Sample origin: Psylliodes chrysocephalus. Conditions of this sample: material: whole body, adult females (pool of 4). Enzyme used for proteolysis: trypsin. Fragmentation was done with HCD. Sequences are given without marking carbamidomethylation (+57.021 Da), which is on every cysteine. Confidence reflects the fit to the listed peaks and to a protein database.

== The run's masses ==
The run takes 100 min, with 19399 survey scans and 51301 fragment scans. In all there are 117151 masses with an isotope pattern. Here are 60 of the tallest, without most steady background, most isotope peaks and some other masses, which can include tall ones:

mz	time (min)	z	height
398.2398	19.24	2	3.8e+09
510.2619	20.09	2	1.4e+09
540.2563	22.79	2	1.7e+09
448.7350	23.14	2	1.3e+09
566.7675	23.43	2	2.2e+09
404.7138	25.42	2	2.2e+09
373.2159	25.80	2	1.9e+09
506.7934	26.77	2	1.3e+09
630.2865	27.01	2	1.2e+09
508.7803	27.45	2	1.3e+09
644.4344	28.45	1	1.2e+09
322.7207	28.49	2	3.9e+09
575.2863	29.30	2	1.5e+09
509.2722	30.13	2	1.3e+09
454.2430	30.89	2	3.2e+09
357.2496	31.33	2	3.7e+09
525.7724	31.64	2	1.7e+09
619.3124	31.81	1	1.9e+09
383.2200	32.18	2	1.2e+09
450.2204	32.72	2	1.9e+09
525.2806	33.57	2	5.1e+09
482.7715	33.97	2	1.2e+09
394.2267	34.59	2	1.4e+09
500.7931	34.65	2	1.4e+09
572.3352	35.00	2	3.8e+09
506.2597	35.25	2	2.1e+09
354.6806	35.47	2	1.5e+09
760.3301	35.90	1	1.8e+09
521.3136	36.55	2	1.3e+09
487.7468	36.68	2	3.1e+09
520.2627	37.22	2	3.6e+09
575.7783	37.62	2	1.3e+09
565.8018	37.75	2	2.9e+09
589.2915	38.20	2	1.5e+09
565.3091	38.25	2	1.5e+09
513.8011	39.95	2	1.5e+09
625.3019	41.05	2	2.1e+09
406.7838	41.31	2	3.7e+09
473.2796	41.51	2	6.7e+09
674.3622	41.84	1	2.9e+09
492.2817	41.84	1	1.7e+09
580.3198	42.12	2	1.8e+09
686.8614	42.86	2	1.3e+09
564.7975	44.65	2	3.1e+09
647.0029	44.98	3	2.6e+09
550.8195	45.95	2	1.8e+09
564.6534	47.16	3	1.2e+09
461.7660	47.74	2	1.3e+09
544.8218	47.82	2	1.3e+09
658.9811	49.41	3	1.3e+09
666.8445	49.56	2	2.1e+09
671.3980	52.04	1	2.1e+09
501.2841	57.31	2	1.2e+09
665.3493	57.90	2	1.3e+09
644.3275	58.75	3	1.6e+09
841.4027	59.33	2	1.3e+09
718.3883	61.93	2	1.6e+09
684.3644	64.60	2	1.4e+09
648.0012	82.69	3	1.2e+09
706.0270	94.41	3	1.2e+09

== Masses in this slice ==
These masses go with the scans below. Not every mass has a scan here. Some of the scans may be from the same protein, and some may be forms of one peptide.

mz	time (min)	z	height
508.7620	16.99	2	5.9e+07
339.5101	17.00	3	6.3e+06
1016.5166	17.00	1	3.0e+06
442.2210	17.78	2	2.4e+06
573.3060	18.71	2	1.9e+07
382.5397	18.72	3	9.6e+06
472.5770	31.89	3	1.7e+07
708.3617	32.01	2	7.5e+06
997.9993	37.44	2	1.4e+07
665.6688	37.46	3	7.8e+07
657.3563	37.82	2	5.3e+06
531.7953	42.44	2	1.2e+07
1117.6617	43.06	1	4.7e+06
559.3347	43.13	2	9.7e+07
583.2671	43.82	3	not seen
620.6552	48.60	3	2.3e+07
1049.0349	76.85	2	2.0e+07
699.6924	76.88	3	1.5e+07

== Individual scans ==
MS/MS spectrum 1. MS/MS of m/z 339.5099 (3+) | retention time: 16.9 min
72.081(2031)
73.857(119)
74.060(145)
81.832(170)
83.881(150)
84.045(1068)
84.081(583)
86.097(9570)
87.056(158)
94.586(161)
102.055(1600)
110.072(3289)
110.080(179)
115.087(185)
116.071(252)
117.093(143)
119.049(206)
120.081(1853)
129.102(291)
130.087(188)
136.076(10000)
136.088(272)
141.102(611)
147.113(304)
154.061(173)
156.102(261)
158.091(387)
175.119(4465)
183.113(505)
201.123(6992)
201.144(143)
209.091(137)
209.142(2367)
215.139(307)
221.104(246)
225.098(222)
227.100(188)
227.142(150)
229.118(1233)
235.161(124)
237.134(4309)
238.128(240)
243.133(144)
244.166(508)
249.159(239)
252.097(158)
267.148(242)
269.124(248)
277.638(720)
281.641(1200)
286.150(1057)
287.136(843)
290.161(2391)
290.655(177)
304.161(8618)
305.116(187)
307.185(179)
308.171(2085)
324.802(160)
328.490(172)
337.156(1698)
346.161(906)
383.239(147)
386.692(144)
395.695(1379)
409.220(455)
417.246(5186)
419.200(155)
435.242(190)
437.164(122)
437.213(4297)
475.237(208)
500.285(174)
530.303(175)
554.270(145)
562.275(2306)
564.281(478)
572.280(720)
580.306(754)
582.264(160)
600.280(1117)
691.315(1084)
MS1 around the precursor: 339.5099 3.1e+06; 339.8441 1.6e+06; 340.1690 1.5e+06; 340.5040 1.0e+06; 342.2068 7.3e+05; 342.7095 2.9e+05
ID: HVAEYIER
Estimated confidence: very strong, 99%
Source protein: alanine transaminase (PSYICH_LOCUS15622, A0A9P0GGT7)
Assigned peaks: 175.119 y1 | 304.161 y2 | 417.246 y3 | 580.306 y4 | 290.655 y4^2 | 237.134 b2 | 308.171 b3 | 437.213 b4 | 600.280 b5 | 158.091 y1-NH3 | 286.150 y2-H2O | 287.136 y2-NH3 | 290.161 b3-H2O | 419.200 b4-H2O | 582.264 b5-H2O | 209.142 a2 | 409.220 a4 | 572.280 a5 | 215.139 IE-CO internal | 243.133 IE internal | 72.081 imm. V | 84.045 imm. E-H2O | 86.097 imm. L/I | 102.055 imm. E | 110.072 imm. H | 136.076 imm. Y

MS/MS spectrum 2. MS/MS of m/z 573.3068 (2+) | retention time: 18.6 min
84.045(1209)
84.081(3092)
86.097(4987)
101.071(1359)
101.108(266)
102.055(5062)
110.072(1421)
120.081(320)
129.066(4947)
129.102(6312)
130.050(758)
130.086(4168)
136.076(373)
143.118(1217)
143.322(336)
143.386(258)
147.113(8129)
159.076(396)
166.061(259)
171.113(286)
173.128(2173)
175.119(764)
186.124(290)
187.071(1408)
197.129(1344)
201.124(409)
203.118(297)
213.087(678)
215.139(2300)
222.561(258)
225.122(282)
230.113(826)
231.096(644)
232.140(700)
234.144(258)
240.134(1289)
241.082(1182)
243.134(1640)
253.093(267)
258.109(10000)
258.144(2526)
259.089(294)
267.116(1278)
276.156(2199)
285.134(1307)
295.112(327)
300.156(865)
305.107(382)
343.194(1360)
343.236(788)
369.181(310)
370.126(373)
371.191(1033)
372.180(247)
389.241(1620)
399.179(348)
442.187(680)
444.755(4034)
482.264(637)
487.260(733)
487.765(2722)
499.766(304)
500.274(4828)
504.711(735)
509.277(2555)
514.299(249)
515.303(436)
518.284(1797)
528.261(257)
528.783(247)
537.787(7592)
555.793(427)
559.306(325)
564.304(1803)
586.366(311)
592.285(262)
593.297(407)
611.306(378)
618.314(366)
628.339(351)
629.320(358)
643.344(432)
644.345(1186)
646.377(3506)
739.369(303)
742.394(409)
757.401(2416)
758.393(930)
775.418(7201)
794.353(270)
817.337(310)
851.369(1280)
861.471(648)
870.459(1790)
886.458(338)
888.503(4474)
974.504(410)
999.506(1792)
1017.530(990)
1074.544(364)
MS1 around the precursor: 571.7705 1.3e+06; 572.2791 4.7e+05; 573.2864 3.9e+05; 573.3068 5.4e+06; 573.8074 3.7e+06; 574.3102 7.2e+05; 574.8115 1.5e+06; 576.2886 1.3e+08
ID: AGEIEKELEK
Estimated confidence: very strong, 99%
Source protein: alanine transaminase (PSYICH_LOCUS15622, A0A9P0GGT7)
Assigned peaks: 147.113 y1 | 276.156 y2 | 389.241 y3 | 518.284 y4 | 646.377 y5 | 775.418 y6 | 888.503 y7 | 444.755 y7^2 | 509.277 y8^2 | 537.787 y9^2 | 129.066 b2 | 258.109 b3 | 371.191 b4 | 628.339 b6 | 870.459 b8 | 999.506 b9 | 129.102 y1-H2O | 130.086 y1-NH3 | 258.144 y2-H2O | 500.274 y4-H2O | 757.401 y6-H2O | 758.393 y6-NH3 | 528.783 y9-H2O^2 | 611.306 b6-NH3 | 739.369 b7-H2O | 101.071 a2 | 230.113 a3 | 564.304 parent-H2O^2 | 159.076 GE-CO internal | 187.071 GE internal | 215.139 EI-CO internal | 225.122 EI-H2O internal | 243.134 EI internal | 300.156 GEI internal | 84.045 imm. E-H2O | 84.081 imm. K-NH3 | 86.097 imm. L/I | 101.108 imm. K | 102.055 imm. E

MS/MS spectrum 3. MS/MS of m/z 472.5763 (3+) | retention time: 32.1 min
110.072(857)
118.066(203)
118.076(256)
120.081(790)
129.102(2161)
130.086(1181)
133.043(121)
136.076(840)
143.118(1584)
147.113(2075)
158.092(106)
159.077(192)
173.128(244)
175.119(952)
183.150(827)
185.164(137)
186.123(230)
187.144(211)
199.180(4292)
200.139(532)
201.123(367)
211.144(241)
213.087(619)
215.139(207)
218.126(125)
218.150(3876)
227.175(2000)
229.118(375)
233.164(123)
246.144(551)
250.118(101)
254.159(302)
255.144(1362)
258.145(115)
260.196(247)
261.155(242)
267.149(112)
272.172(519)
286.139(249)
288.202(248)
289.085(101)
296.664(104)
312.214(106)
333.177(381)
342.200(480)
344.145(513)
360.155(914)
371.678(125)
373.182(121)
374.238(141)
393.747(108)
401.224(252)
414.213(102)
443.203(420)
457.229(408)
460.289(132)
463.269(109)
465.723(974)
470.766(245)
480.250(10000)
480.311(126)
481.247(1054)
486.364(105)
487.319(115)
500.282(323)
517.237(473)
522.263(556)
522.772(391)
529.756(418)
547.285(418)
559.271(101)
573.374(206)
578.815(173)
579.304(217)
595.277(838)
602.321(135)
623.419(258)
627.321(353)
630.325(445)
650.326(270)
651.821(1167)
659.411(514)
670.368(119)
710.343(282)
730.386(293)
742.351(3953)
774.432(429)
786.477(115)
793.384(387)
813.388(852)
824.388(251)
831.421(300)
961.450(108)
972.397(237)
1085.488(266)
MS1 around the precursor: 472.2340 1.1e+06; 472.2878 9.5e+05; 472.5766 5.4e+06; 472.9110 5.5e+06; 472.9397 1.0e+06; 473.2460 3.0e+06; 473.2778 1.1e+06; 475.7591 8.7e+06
ID: LLDDPRFPEDAK
Estimated confidence: very strong, 99%
Source protein: alanine transaminase (PSYICH_LOCUS15622, A0A9P0GGT7)
Assigned peaks: 147.113 y1 | 218.150 y2 | 333.177 y3 | 559.271 y5 | 480.250 y8^2 | 595.277 y10^2 | 651.821 y11^2 | 227.175 b2 | 342.200 b3 | 457.229 b4 | 129.102 y1-H2O | 130.086 y1-NH3 | 200.139 y2-H2O | 201.123 y2-NH3 | 199.180 a2 | 213.087 DP internal | 229.118 LD internal | 254.159 PR internal | 344.145 LDD internal | 627.321 PRFPE internal | 742.351 PRFPED internal | 120.081 imm. F

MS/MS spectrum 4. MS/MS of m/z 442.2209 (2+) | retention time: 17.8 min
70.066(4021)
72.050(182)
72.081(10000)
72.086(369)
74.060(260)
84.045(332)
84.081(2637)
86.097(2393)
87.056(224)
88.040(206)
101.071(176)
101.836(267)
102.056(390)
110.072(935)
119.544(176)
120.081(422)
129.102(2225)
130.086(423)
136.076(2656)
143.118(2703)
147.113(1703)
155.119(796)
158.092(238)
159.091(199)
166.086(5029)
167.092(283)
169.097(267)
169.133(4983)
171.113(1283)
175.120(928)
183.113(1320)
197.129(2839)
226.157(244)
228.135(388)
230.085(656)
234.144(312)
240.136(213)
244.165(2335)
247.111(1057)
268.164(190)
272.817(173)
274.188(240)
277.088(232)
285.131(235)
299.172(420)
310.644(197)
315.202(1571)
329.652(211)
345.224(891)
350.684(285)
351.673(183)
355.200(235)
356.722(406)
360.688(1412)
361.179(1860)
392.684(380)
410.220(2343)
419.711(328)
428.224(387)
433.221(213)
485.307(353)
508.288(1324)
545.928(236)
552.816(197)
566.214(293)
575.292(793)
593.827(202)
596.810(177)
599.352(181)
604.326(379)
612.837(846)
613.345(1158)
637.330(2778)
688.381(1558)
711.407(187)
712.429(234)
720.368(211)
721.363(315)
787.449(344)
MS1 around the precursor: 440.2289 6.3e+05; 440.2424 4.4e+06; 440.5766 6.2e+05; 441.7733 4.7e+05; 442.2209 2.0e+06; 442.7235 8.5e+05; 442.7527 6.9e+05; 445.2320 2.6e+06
ID: VM[+15.9949]EYAVR
Estimated confidence: very strong, 99%
Source protein: alanine transaminase (PSYICH_LOCUS15622, A0A9P0GGT7)
Assigned peaks: 175.120 y1 | 274.188 y2 | 345.224 y3 | 508.288 y4 | 637.330 y5 | 392.684 y6^2 | 247.111 b2 | 158.092 y1-NH3 | 720.368 y6-CH4SO | 360.688 y6-CH4SO^2 | 183.113 b2-CH4SO | 410.220 parent-CH4SO^2 | 72.081 imm. V | 84.045 imm. E-H2O | 102.056 imm. E | 136.076 imm. Y

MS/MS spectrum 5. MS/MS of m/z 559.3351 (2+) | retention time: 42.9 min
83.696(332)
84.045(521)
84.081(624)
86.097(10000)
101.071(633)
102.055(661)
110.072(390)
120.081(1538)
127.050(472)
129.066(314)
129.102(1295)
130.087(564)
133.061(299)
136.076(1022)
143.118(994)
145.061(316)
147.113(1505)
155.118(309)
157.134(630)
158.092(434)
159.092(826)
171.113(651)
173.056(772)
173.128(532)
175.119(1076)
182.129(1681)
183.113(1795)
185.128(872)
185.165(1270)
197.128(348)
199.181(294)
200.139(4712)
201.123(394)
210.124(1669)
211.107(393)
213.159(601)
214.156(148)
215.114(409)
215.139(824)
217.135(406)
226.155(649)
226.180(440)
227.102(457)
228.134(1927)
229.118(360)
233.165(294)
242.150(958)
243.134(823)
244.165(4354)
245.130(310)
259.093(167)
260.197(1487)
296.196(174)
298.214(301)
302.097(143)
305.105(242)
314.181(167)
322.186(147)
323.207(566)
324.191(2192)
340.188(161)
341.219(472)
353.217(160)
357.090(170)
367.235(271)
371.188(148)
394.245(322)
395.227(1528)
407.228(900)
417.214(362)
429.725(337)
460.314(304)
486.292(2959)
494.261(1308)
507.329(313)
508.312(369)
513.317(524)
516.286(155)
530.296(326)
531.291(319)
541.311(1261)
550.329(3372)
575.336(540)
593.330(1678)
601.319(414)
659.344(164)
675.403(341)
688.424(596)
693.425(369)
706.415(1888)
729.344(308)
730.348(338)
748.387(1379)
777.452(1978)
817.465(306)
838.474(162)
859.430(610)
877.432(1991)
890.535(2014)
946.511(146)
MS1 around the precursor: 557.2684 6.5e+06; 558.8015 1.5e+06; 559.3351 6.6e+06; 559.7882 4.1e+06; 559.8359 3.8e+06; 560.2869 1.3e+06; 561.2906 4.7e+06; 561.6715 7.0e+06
ID: QVLALVSYPK
Estimated confidence: very strong, 99%
Source protein: alanine transaminase (PSYICH_LOCUS15622, A0A9P0GGT7)
Assigned peaks: 147.113 y1 | 244.165 y2 | 407.228 y3 | 494.261 y4 | 593.330 y5 | 706.415 y6 | 777.452 y7 | 890.535 y8 | 228.134 b2 | 341.219 b3 | 129.102 y1-H2O | 130.087 y1-NH3 | 226.155 y2-H2O | 210.124 b2-H2O | 211.107 b2-NH3 | 323.207 b3-H2O | 324.191 b3-NH3 | 394.245 b4-H2O | 395.227 b4-NH3 | 507.329 b5-H2O | 508.312 b5-NH3 | 693.425 b7-H2O | 101.071 a1 | 200.139 a2 | 550.329 parent-H2O^2 | 157.134 LA-CO internal | 185.128 LA internal | 185.165 VL-CO internal | 213.159 VL internal | 298.214 LAL internal | 84.045 imm. Q-NH3 | 84.081 imm. K-NH3 | 86.097 imm. L/I | 136.076 imm. Y
Probable co-eluting peptide: GDEELDSLIK, charge 2, m/z 559.78; its peaks: 173.056 b2 | 260.197 y2 | 302.097 b3 | 460.314 y4 | 575.336 y5 | 688.424 y6 | 817.465 y7 | 946.511 y8

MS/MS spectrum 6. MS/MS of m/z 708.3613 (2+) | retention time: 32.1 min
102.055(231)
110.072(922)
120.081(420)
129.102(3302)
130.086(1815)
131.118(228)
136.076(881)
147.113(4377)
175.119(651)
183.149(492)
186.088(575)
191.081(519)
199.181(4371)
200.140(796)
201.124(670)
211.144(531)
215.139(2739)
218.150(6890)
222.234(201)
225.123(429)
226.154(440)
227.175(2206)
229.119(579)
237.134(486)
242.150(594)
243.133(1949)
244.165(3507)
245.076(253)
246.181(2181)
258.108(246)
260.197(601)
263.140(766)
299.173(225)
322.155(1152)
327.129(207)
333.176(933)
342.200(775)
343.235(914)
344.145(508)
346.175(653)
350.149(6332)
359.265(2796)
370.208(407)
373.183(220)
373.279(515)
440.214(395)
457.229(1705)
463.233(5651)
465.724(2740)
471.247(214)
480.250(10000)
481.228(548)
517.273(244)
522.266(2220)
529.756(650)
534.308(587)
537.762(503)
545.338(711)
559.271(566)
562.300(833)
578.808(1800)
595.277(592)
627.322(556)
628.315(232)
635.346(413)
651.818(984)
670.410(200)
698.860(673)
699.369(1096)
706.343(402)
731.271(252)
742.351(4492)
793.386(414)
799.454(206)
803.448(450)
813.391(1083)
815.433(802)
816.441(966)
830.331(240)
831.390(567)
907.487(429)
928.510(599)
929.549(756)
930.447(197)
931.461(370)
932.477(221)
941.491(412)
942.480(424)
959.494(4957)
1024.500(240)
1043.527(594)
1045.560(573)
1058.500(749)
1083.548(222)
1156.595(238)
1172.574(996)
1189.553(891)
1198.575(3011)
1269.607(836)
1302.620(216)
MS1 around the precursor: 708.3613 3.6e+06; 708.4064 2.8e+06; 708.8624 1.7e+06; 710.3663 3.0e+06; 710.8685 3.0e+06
Same neutral mass as scan 3, at another charge and at about the same time. Shared peaks include scan 3's b4, y1, y2, y3, y5, y8^2, y10^2 and y11^2.
ID: LLDDPRFPEDAK
Estimated confidence: very strong, 99%
Source protein: alanine transaminase (PSYICH_LOCUS15622, A0A9P0GGT7)
Assigned peaks: 147.113 y1 | 218.150 y2 | 333.176 y3 | 559.271 y5 | 706.343 y6 | 959.494 y8 | 480.250 y8^2 | 537.762 y9^2 | 1189.553 y10 | 595.277 y10^2 | 1302.620 y11 | 651.818 y11^2 | 227.175 b2 | 342.200 b3 | 457.229 b4 | 1083.548 b9 | 1198.575 b10 | 1269.607 b11 | 129.102 y1-H2O | 130.086 y1-NH3 | 200.140 y2-H2O | 201.124 y2-NH3 | 941.491 y8-H2O | 471.247 y8-H2O^2 | 199.181 a2 | 229.119 LD internal | 245.076 ED internal | 344.145 LDD internal | 627.322 PRFPE internal | 742.351 PRFPED internal | 102.055 imm. E | 120.081 imm. F

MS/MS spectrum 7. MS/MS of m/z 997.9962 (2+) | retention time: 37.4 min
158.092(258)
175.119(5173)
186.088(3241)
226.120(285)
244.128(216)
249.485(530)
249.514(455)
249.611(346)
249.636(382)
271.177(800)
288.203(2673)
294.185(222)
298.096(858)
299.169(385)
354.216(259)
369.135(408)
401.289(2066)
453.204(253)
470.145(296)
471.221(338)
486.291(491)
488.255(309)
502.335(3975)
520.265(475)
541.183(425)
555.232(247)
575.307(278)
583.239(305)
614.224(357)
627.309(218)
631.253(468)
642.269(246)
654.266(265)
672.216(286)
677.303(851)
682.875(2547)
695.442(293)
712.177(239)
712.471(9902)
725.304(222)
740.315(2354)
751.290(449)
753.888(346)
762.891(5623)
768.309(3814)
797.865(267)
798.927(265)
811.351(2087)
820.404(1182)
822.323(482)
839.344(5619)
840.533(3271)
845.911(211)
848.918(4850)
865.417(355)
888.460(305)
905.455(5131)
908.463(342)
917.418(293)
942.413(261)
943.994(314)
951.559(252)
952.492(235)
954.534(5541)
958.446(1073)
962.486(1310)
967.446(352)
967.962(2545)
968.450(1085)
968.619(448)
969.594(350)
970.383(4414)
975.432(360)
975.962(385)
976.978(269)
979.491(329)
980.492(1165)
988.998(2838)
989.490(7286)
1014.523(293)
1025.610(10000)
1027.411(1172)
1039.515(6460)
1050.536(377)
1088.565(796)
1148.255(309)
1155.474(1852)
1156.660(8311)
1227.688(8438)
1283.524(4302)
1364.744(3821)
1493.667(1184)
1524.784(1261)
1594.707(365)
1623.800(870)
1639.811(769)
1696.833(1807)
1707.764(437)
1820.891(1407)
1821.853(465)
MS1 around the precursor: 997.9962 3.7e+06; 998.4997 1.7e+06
ID: ANIGDCHAMGQQPITIIR
Estimated confidence: very strong, 99%
Source protein: alanine transaminase (PSYICH_LOCUS15622, A0A9P0GGT7)
Assigned peaks: 175.119 y1 | 288.203 y2 | 401.289 y3 | 502.335 y4 | 712.471 y6 | 840.533 y7 | 1025.610 y9 | 1156.660 y10 | 1227.688 y11 | 1364.744 y12 | 682.875 y12^2 | 1524.784 y13 | 762.891 y13^2 | 1639.811 y14 | 820.404 y14^2 | 1696.833 y15 | 848.918 y15^2 | 905.455 y16^2 | 962.486 y17^2 | 186.088 b2 | 299.169 b3 | 471.221 b5 | 631.253 b6 | 768.309 b7 | 839.344 b8 | 970.383 b9 | 1027.411 b10 | 1155.474 b11 | 1283.524 b12 | 642.269 b12^2 | 1493.667 b14 | 1594.707 b15 | 797.865 b15^2 | 1820.891 b17 | 695.442 y6-NH3 | 951.559 y8-NH3 | 753.888 y13-H2O^2 | 453.204 b5-H2O | 614.224 b6-NH3 | 751.290 b7-NH3 | 822.323 b8-NH3 | 158.092 a2 | 271.177 a3 | 740.315 a7 | 811.351 a8 | 988.998 parent-H2O^2 | 989.490 parent-NH3^2 | 226.120 QP internal | 298.096 CH internal | 369.135 CHA internal | 470.145 GDCH internal

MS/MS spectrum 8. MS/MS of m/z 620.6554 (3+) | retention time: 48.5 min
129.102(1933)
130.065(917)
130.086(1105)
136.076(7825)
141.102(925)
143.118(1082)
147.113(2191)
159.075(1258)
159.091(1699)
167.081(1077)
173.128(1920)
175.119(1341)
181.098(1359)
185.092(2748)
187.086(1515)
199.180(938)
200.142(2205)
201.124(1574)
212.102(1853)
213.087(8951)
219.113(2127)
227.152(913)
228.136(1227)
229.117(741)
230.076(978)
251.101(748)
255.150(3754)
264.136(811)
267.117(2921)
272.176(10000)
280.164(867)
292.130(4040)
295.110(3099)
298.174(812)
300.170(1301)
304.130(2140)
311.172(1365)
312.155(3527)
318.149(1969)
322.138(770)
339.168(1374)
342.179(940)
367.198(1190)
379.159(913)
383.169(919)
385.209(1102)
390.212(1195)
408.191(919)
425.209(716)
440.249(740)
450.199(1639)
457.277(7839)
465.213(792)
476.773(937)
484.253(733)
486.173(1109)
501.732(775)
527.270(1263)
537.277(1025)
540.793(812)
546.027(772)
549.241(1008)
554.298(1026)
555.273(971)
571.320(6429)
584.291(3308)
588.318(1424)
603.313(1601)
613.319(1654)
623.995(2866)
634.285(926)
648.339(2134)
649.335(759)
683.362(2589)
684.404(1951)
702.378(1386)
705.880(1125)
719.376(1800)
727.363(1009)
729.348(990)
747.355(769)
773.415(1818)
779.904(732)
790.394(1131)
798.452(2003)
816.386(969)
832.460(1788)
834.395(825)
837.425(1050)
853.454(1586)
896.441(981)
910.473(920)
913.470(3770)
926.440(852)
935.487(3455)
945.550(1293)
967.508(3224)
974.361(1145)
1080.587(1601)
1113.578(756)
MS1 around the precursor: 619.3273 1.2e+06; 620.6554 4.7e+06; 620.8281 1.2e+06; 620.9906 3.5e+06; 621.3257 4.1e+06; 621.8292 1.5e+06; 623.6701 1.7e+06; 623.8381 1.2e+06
ID: ASYQPSLSIDNINPNVK
Estimated confidence: very strong, 99%
Source protein: alanine transaminase (PSYICH_LOCUS15622, A0A9P0GGT7)
Assigned peaks: 147.113 y1 | 457.277 y4 | 571.320 y5 | 684.404 y6 | 798.452 y7 | 913.470 y8 | 1113.578 y10 | 705.880 y13^2 | 159.075 b2 | 322.138 b3 | 450.199 b4 | 634.285 b6 | 747.355 b7 | 834.395 b8 | 129.102 y1-H2O | 130.086 y1-NH3 | 440.249 y4-NH3 | 554.298 y5-NH3 | 896.441 y8-NH3 | 648.339 y12-H2O^2 | 304.130 b3-H2O | 729.348 b7-H2O | 816.386 b8-H2O | 719.376 a7 | 280.164 PSL-H2O internal | 298.174 PSL internal | 311.172 PNV internal | 342.179 NIN internal | 379.159 SYQ internal | 385.209 PSLS internal | 613.319 PSLSID internal | 136.076 imm. Y

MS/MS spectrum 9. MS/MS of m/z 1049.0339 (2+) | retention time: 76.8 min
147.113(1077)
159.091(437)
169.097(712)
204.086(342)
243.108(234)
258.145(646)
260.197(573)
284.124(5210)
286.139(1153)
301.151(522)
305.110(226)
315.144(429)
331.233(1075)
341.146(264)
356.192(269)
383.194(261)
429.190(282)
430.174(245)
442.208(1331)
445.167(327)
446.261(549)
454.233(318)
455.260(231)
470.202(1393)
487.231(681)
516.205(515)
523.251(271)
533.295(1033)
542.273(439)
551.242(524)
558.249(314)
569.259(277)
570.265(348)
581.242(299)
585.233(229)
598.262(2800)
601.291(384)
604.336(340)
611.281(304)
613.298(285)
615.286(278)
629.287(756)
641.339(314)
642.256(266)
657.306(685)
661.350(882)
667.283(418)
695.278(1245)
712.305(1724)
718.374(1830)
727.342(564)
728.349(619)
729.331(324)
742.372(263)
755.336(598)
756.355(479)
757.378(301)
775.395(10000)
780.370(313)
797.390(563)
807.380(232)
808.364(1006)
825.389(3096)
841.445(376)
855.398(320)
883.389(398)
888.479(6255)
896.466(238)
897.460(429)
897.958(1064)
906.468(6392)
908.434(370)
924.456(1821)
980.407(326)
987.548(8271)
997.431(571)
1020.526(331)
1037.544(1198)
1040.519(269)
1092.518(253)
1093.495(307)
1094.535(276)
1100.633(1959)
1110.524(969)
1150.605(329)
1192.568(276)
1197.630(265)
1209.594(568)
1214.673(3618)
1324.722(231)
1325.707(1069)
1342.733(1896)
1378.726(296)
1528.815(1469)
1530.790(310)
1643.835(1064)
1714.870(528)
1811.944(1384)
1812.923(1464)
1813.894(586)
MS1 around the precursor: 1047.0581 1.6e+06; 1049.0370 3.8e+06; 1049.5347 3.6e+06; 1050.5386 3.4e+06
ID: DGIPADWQNIVIGGGASDAIK
Estimated confidence: very strong, 99%
Source protein: alanine transaminase (PSYICH_LOCUS15622, A0A9P0GGT7)
Assigned peaks: 147.113 y1 | 260.197 y2 | 331.233 y3 | 446.261 y4 | 533.295 y5 | 604.336 y6 | 661.350 y7 | 718.374 y8 | 775.395 y9 | 888.479 y10 | 987.548 y11 | 1100.633 y12 | 1214.673 y13 | 1342.733 y14 | 1528.815 y15 | 1643.835 y16 | 1714.870 y17 | 1811.944 y18 | 906.468 y18^2 | 286.139 b3 | 383.194 b4 | 454.233 b5 | 569.259 b6 | 755.336 b7 | 883.389 b8 | 997.431 b9 | 1110.524 b10 | 1209.594 b11 | 757.378 y9-H2O | 1197.630 y13-NH3 | 1324.722 y14-H2O | 1325.707 y14-NH3 | 897.460 y18-H2O^2 | 897.958 y18-NH3^2 | 551.242 b6-H2O | 980.407 b9-NH3 | 1092.518 b10-H2O | 1093.495 b10-NH3 | 1192.568 b11-NH3 | 258.145 a3 | 727.342 a7 | 855.398 a8 | 1040.519 parent-NH3^2 | 169.097 PA internal | 243.108 QN internal | 284.124 PAD internal | 315.144 WQ internal | 356.192 QNI internal | 429.190 WQN internal | 430.174 DWQ internal | 455.260 QNIV internal | 470.202 PADW internal | 542.273 WQNI internal | 598.262 PADWQ internal | 712.305 PADWQN internal | 159.091 imm. W

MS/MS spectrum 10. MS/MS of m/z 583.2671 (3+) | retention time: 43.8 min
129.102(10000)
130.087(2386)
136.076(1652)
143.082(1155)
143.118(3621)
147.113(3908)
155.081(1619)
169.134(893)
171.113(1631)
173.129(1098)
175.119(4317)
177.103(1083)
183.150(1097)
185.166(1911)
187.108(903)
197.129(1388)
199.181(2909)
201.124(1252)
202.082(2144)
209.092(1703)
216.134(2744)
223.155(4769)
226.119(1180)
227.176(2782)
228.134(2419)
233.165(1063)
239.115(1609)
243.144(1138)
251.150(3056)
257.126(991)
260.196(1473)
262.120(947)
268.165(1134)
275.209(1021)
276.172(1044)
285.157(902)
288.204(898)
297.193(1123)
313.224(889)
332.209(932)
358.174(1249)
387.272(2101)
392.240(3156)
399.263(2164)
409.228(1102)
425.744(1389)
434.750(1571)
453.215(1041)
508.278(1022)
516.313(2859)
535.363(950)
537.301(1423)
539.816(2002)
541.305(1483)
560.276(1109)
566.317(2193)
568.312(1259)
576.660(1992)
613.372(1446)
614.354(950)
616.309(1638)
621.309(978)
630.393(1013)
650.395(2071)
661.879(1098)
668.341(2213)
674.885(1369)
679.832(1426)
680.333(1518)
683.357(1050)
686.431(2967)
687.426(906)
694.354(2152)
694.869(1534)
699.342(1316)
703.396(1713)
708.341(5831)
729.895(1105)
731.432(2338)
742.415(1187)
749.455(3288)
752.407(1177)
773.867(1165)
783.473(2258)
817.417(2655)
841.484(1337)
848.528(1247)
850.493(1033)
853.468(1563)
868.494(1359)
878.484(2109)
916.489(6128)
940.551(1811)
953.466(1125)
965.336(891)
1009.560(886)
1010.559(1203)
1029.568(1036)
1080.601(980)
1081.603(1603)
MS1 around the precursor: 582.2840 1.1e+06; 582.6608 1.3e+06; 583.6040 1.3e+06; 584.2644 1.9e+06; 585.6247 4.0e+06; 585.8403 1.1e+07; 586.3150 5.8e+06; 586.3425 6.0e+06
ID: GGSMGSYTDSPGIEVIR with a sodium ion in place of a proton (+21.982 Da); the site is not settled
Estimated confidence: strong, 90%
Source protein: alanine transaminase (PSYICH_LOCUS15622, A0A9P0GGT7)
Assigned peaks: 175.119 y1 | 288.204 y2 | 387.272 y3 | 516.313 y4 | 686.431 y6 | 783.473 y7 | 392.240 y7^2 | 679.832 y12^2 | 708.341 y13^2 | 773.867 y14^2 | 202.082 b3 | 965.336 b10 | 853.468 y8-NH3 | 699.342 y13-H2O^2 | 136.076 imm. Y | 680.333 y12^2+i

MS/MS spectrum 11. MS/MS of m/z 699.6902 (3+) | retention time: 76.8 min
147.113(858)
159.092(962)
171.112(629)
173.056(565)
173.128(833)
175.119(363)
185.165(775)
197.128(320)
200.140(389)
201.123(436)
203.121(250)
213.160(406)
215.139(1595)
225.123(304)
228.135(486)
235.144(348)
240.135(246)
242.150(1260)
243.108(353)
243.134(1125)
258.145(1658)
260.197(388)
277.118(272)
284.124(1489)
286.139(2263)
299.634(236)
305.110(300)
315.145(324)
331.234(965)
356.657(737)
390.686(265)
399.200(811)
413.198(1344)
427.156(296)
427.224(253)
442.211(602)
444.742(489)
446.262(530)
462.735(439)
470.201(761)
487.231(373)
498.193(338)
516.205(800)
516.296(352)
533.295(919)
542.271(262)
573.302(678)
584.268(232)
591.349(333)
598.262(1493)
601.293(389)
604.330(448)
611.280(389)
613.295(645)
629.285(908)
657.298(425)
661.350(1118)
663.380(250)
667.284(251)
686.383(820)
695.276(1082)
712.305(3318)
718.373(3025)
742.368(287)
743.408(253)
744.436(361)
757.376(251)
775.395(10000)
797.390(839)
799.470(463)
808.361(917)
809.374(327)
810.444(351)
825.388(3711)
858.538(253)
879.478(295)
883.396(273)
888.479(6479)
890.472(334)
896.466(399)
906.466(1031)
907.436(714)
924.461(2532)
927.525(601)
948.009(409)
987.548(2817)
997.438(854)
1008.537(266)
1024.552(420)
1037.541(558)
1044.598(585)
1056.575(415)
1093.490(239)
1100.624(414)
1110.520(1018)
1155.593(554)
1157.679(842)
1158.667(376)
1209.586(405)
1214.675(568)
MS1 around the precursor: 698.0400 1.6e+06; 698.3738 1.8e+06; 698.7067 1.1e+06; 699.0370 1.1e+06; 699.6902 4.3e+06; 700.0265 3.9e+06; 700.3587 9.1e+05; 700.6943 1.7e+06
Same neutral mass as scan 9, in a different charge state and at about the same time. Shared peaks include scan 9's y7, y8, y9, y10, y11, y12, y13 and y18^2.
ID: DGIPADWQNIVIGGGASDAIK
Estimated confidence: very strong, 99%
Source protein: alanine transaminase (PSYICH_LOCUS15622, A0A9P0GGT7)
Assigned peaks: 147.113 y1 | 260.197 y2 | 331.234 y3 | 446.262 y4 | 533.295 y5 | 604.330 y6 | 661.350 y7 | 718.373 y8 | 775.395 y9 | 888.479 y10 | 444.742 y10^2 | 987.548 y11 | 1100.624 y12 | 1214.675 y13 | 906.466 y18^2 | 173.056 b2 | 286.139 b3 | 883.396 b8 | 997.438 b9 | 1110.520 b10 | 1209.586 b11 | 1093.490 b10-NH3 | 258.145 a3 | 171.112 GI internal | 185.165 IV-CO internal | 200.140 NI-CO internal | 213.160 IV internal | 228.135 NI internal | 243.108 QN internal | 284.124 PAD internal | 315.145 WQ internal | 470.201 PADW internal | 542.271 WQNI internal | 598.262 PADWQ internal | 712.305 PADWQN internal | 159.092 imm. W

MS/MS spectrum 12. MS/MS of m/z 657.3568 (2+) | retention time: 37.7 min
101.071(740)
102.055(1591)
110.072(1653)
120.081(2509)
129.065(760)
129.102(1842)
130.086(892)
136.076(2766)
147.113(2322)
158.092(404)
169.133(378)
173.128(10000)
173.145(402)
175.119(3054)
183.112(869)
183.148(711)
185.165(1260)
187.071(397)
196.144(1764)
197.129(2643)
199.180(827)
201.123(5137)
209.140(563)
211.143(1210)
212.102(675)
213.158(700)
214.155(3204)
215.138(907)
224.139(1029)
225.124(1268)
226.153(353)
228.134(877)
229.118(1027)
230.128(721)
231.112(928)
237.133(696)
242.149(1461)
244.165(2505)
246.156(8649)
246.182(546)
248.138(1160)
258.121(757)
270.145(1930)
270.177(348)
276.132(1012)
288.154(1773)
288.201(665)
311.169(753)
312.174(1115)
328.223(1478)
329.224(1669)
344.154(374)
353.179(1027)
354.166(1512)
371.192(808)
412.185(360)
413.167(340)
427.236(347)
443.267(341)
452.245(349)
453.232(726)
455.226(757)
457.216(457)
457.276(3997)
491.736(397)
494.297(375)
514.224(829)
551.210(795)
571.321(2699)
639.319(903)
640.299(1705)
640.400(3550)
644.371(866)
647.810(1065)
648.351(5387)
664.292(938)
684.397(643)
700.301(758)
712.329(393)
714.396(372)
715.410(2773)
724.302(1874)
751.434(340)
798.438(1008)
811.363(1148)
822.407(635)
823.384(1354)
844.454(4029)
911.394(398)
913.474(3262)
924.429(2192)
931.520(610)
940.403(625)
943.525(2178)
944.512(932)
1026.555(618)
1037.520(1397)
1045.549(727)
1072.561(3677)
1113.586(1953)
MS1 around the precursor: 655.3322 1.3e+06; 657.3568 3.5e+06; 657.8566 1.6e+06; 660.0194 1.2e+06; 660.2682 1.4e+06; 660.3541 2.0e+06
Against scan 8, this peptide measures about 546.25 Da lighter. The peaks in common include scan 8's y1, y4, y5, y6, y7, y8 and y10. Moved by the same mass: scan 8's b8 to 288.154 (b3 here).
ID: SLSIDNINPNVK
Estimated confidence: very strong, 99%
Source protein: alanine transaminase (PSYICH_LOCUS15622, A0A9P0GGT7)
Assigned peaks: 147.113 y1 | 246.182 y2 | 457.276 y4 | 571.321 y5 | 684.397 y6 | 798.438 y7 | 913.474 y8 | 1026.555 y9 | 1113.586 y10 | 201.123 b2 | 288.154 b3 | 129.102 y1-H2O | 130.086 y1-NH3 | 183.112 b2-H2O | 270.145 b3-H2O | 173.128 a2 | 648.351 parent-H2O^2 | 311.169 PNV internal

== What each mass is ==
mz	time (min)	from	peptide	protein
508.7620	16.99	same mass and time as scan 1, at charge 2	HVAEYIER	alanine transaminase (A0A9P0GGT7)
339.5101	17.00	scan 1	HVAEYIER	alanine transaminase (A0A9P0GGT7)
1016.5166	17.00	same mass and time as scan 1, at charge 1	HVAEYIER	alanine transaminase (A0A9P0GGT7)
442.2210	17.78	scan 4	VM[+15.9949]EYAVR	alanine transaminase (A0A9P0GGT7)
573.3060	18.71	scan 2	AGEIEKELEK	alanine transaminase (A0A9P0GGT7)
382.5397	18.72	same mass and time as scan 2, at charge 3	AGEIEKELEK	alanine transaminase (A0A9P0GGT7)
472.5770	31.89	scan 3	LLDDPRFPEDAK	alanine transaminase (A0A9P0GGT7)
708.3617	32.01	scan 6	LLDDPRFPEDAK	alanine transaminase (A0A9P0GGT7)
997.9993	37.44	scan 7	ANIGDCHAMGQQPITIIR	alanine transaminase (A0A9P0GGT7)
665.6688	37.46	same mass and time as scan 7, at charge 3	ANIGDCHAMGQQPITIIR	alanine transaminase (A0A9P0GGT7)
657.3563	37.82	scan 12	SLSIDNINPNVK	alanine transaminase (A0A9P0GGT7)
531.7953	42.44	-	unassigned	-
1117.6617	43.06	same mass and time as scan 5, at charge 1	QVLALVSYPK	alanine transaminase (A0A9P0GGT7)
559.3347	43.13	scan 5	QVLALVSYPK	alanine transaminase (A0A9P0GGT7)
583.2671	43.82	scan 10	GGSMGSYTDSPGIEVIR plus a sodium ion in place of a proton (+21.982 Da), site not determined	alanine transaminase (A0A9P0GGT7)
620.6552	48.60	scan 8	ASYQPSLSIDNINPNVK	alanine transaminase (A0A9P0GGT7)
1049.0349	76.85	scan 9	DGIPADWQNIVIGGGASDAIK	alanine transaminase (A0A9P0GGT7)
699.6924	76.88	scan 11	DGIPADWQNIVIGGGASDAIK	alanine transaminase (A0A9P0GGT7)

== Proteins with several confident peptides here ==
- Scans 1, 2, 3, 4, 5, 6, 7, 8, 9, 10, 11 and 12: 10 peptides of alanine transaminase (PSYICH_LOCUS15622, A0A9P0GGT7). These scans cover residues 46-69, 76-85, 97-136, 148-164, 166-173 and 175-195 of its 525 residues.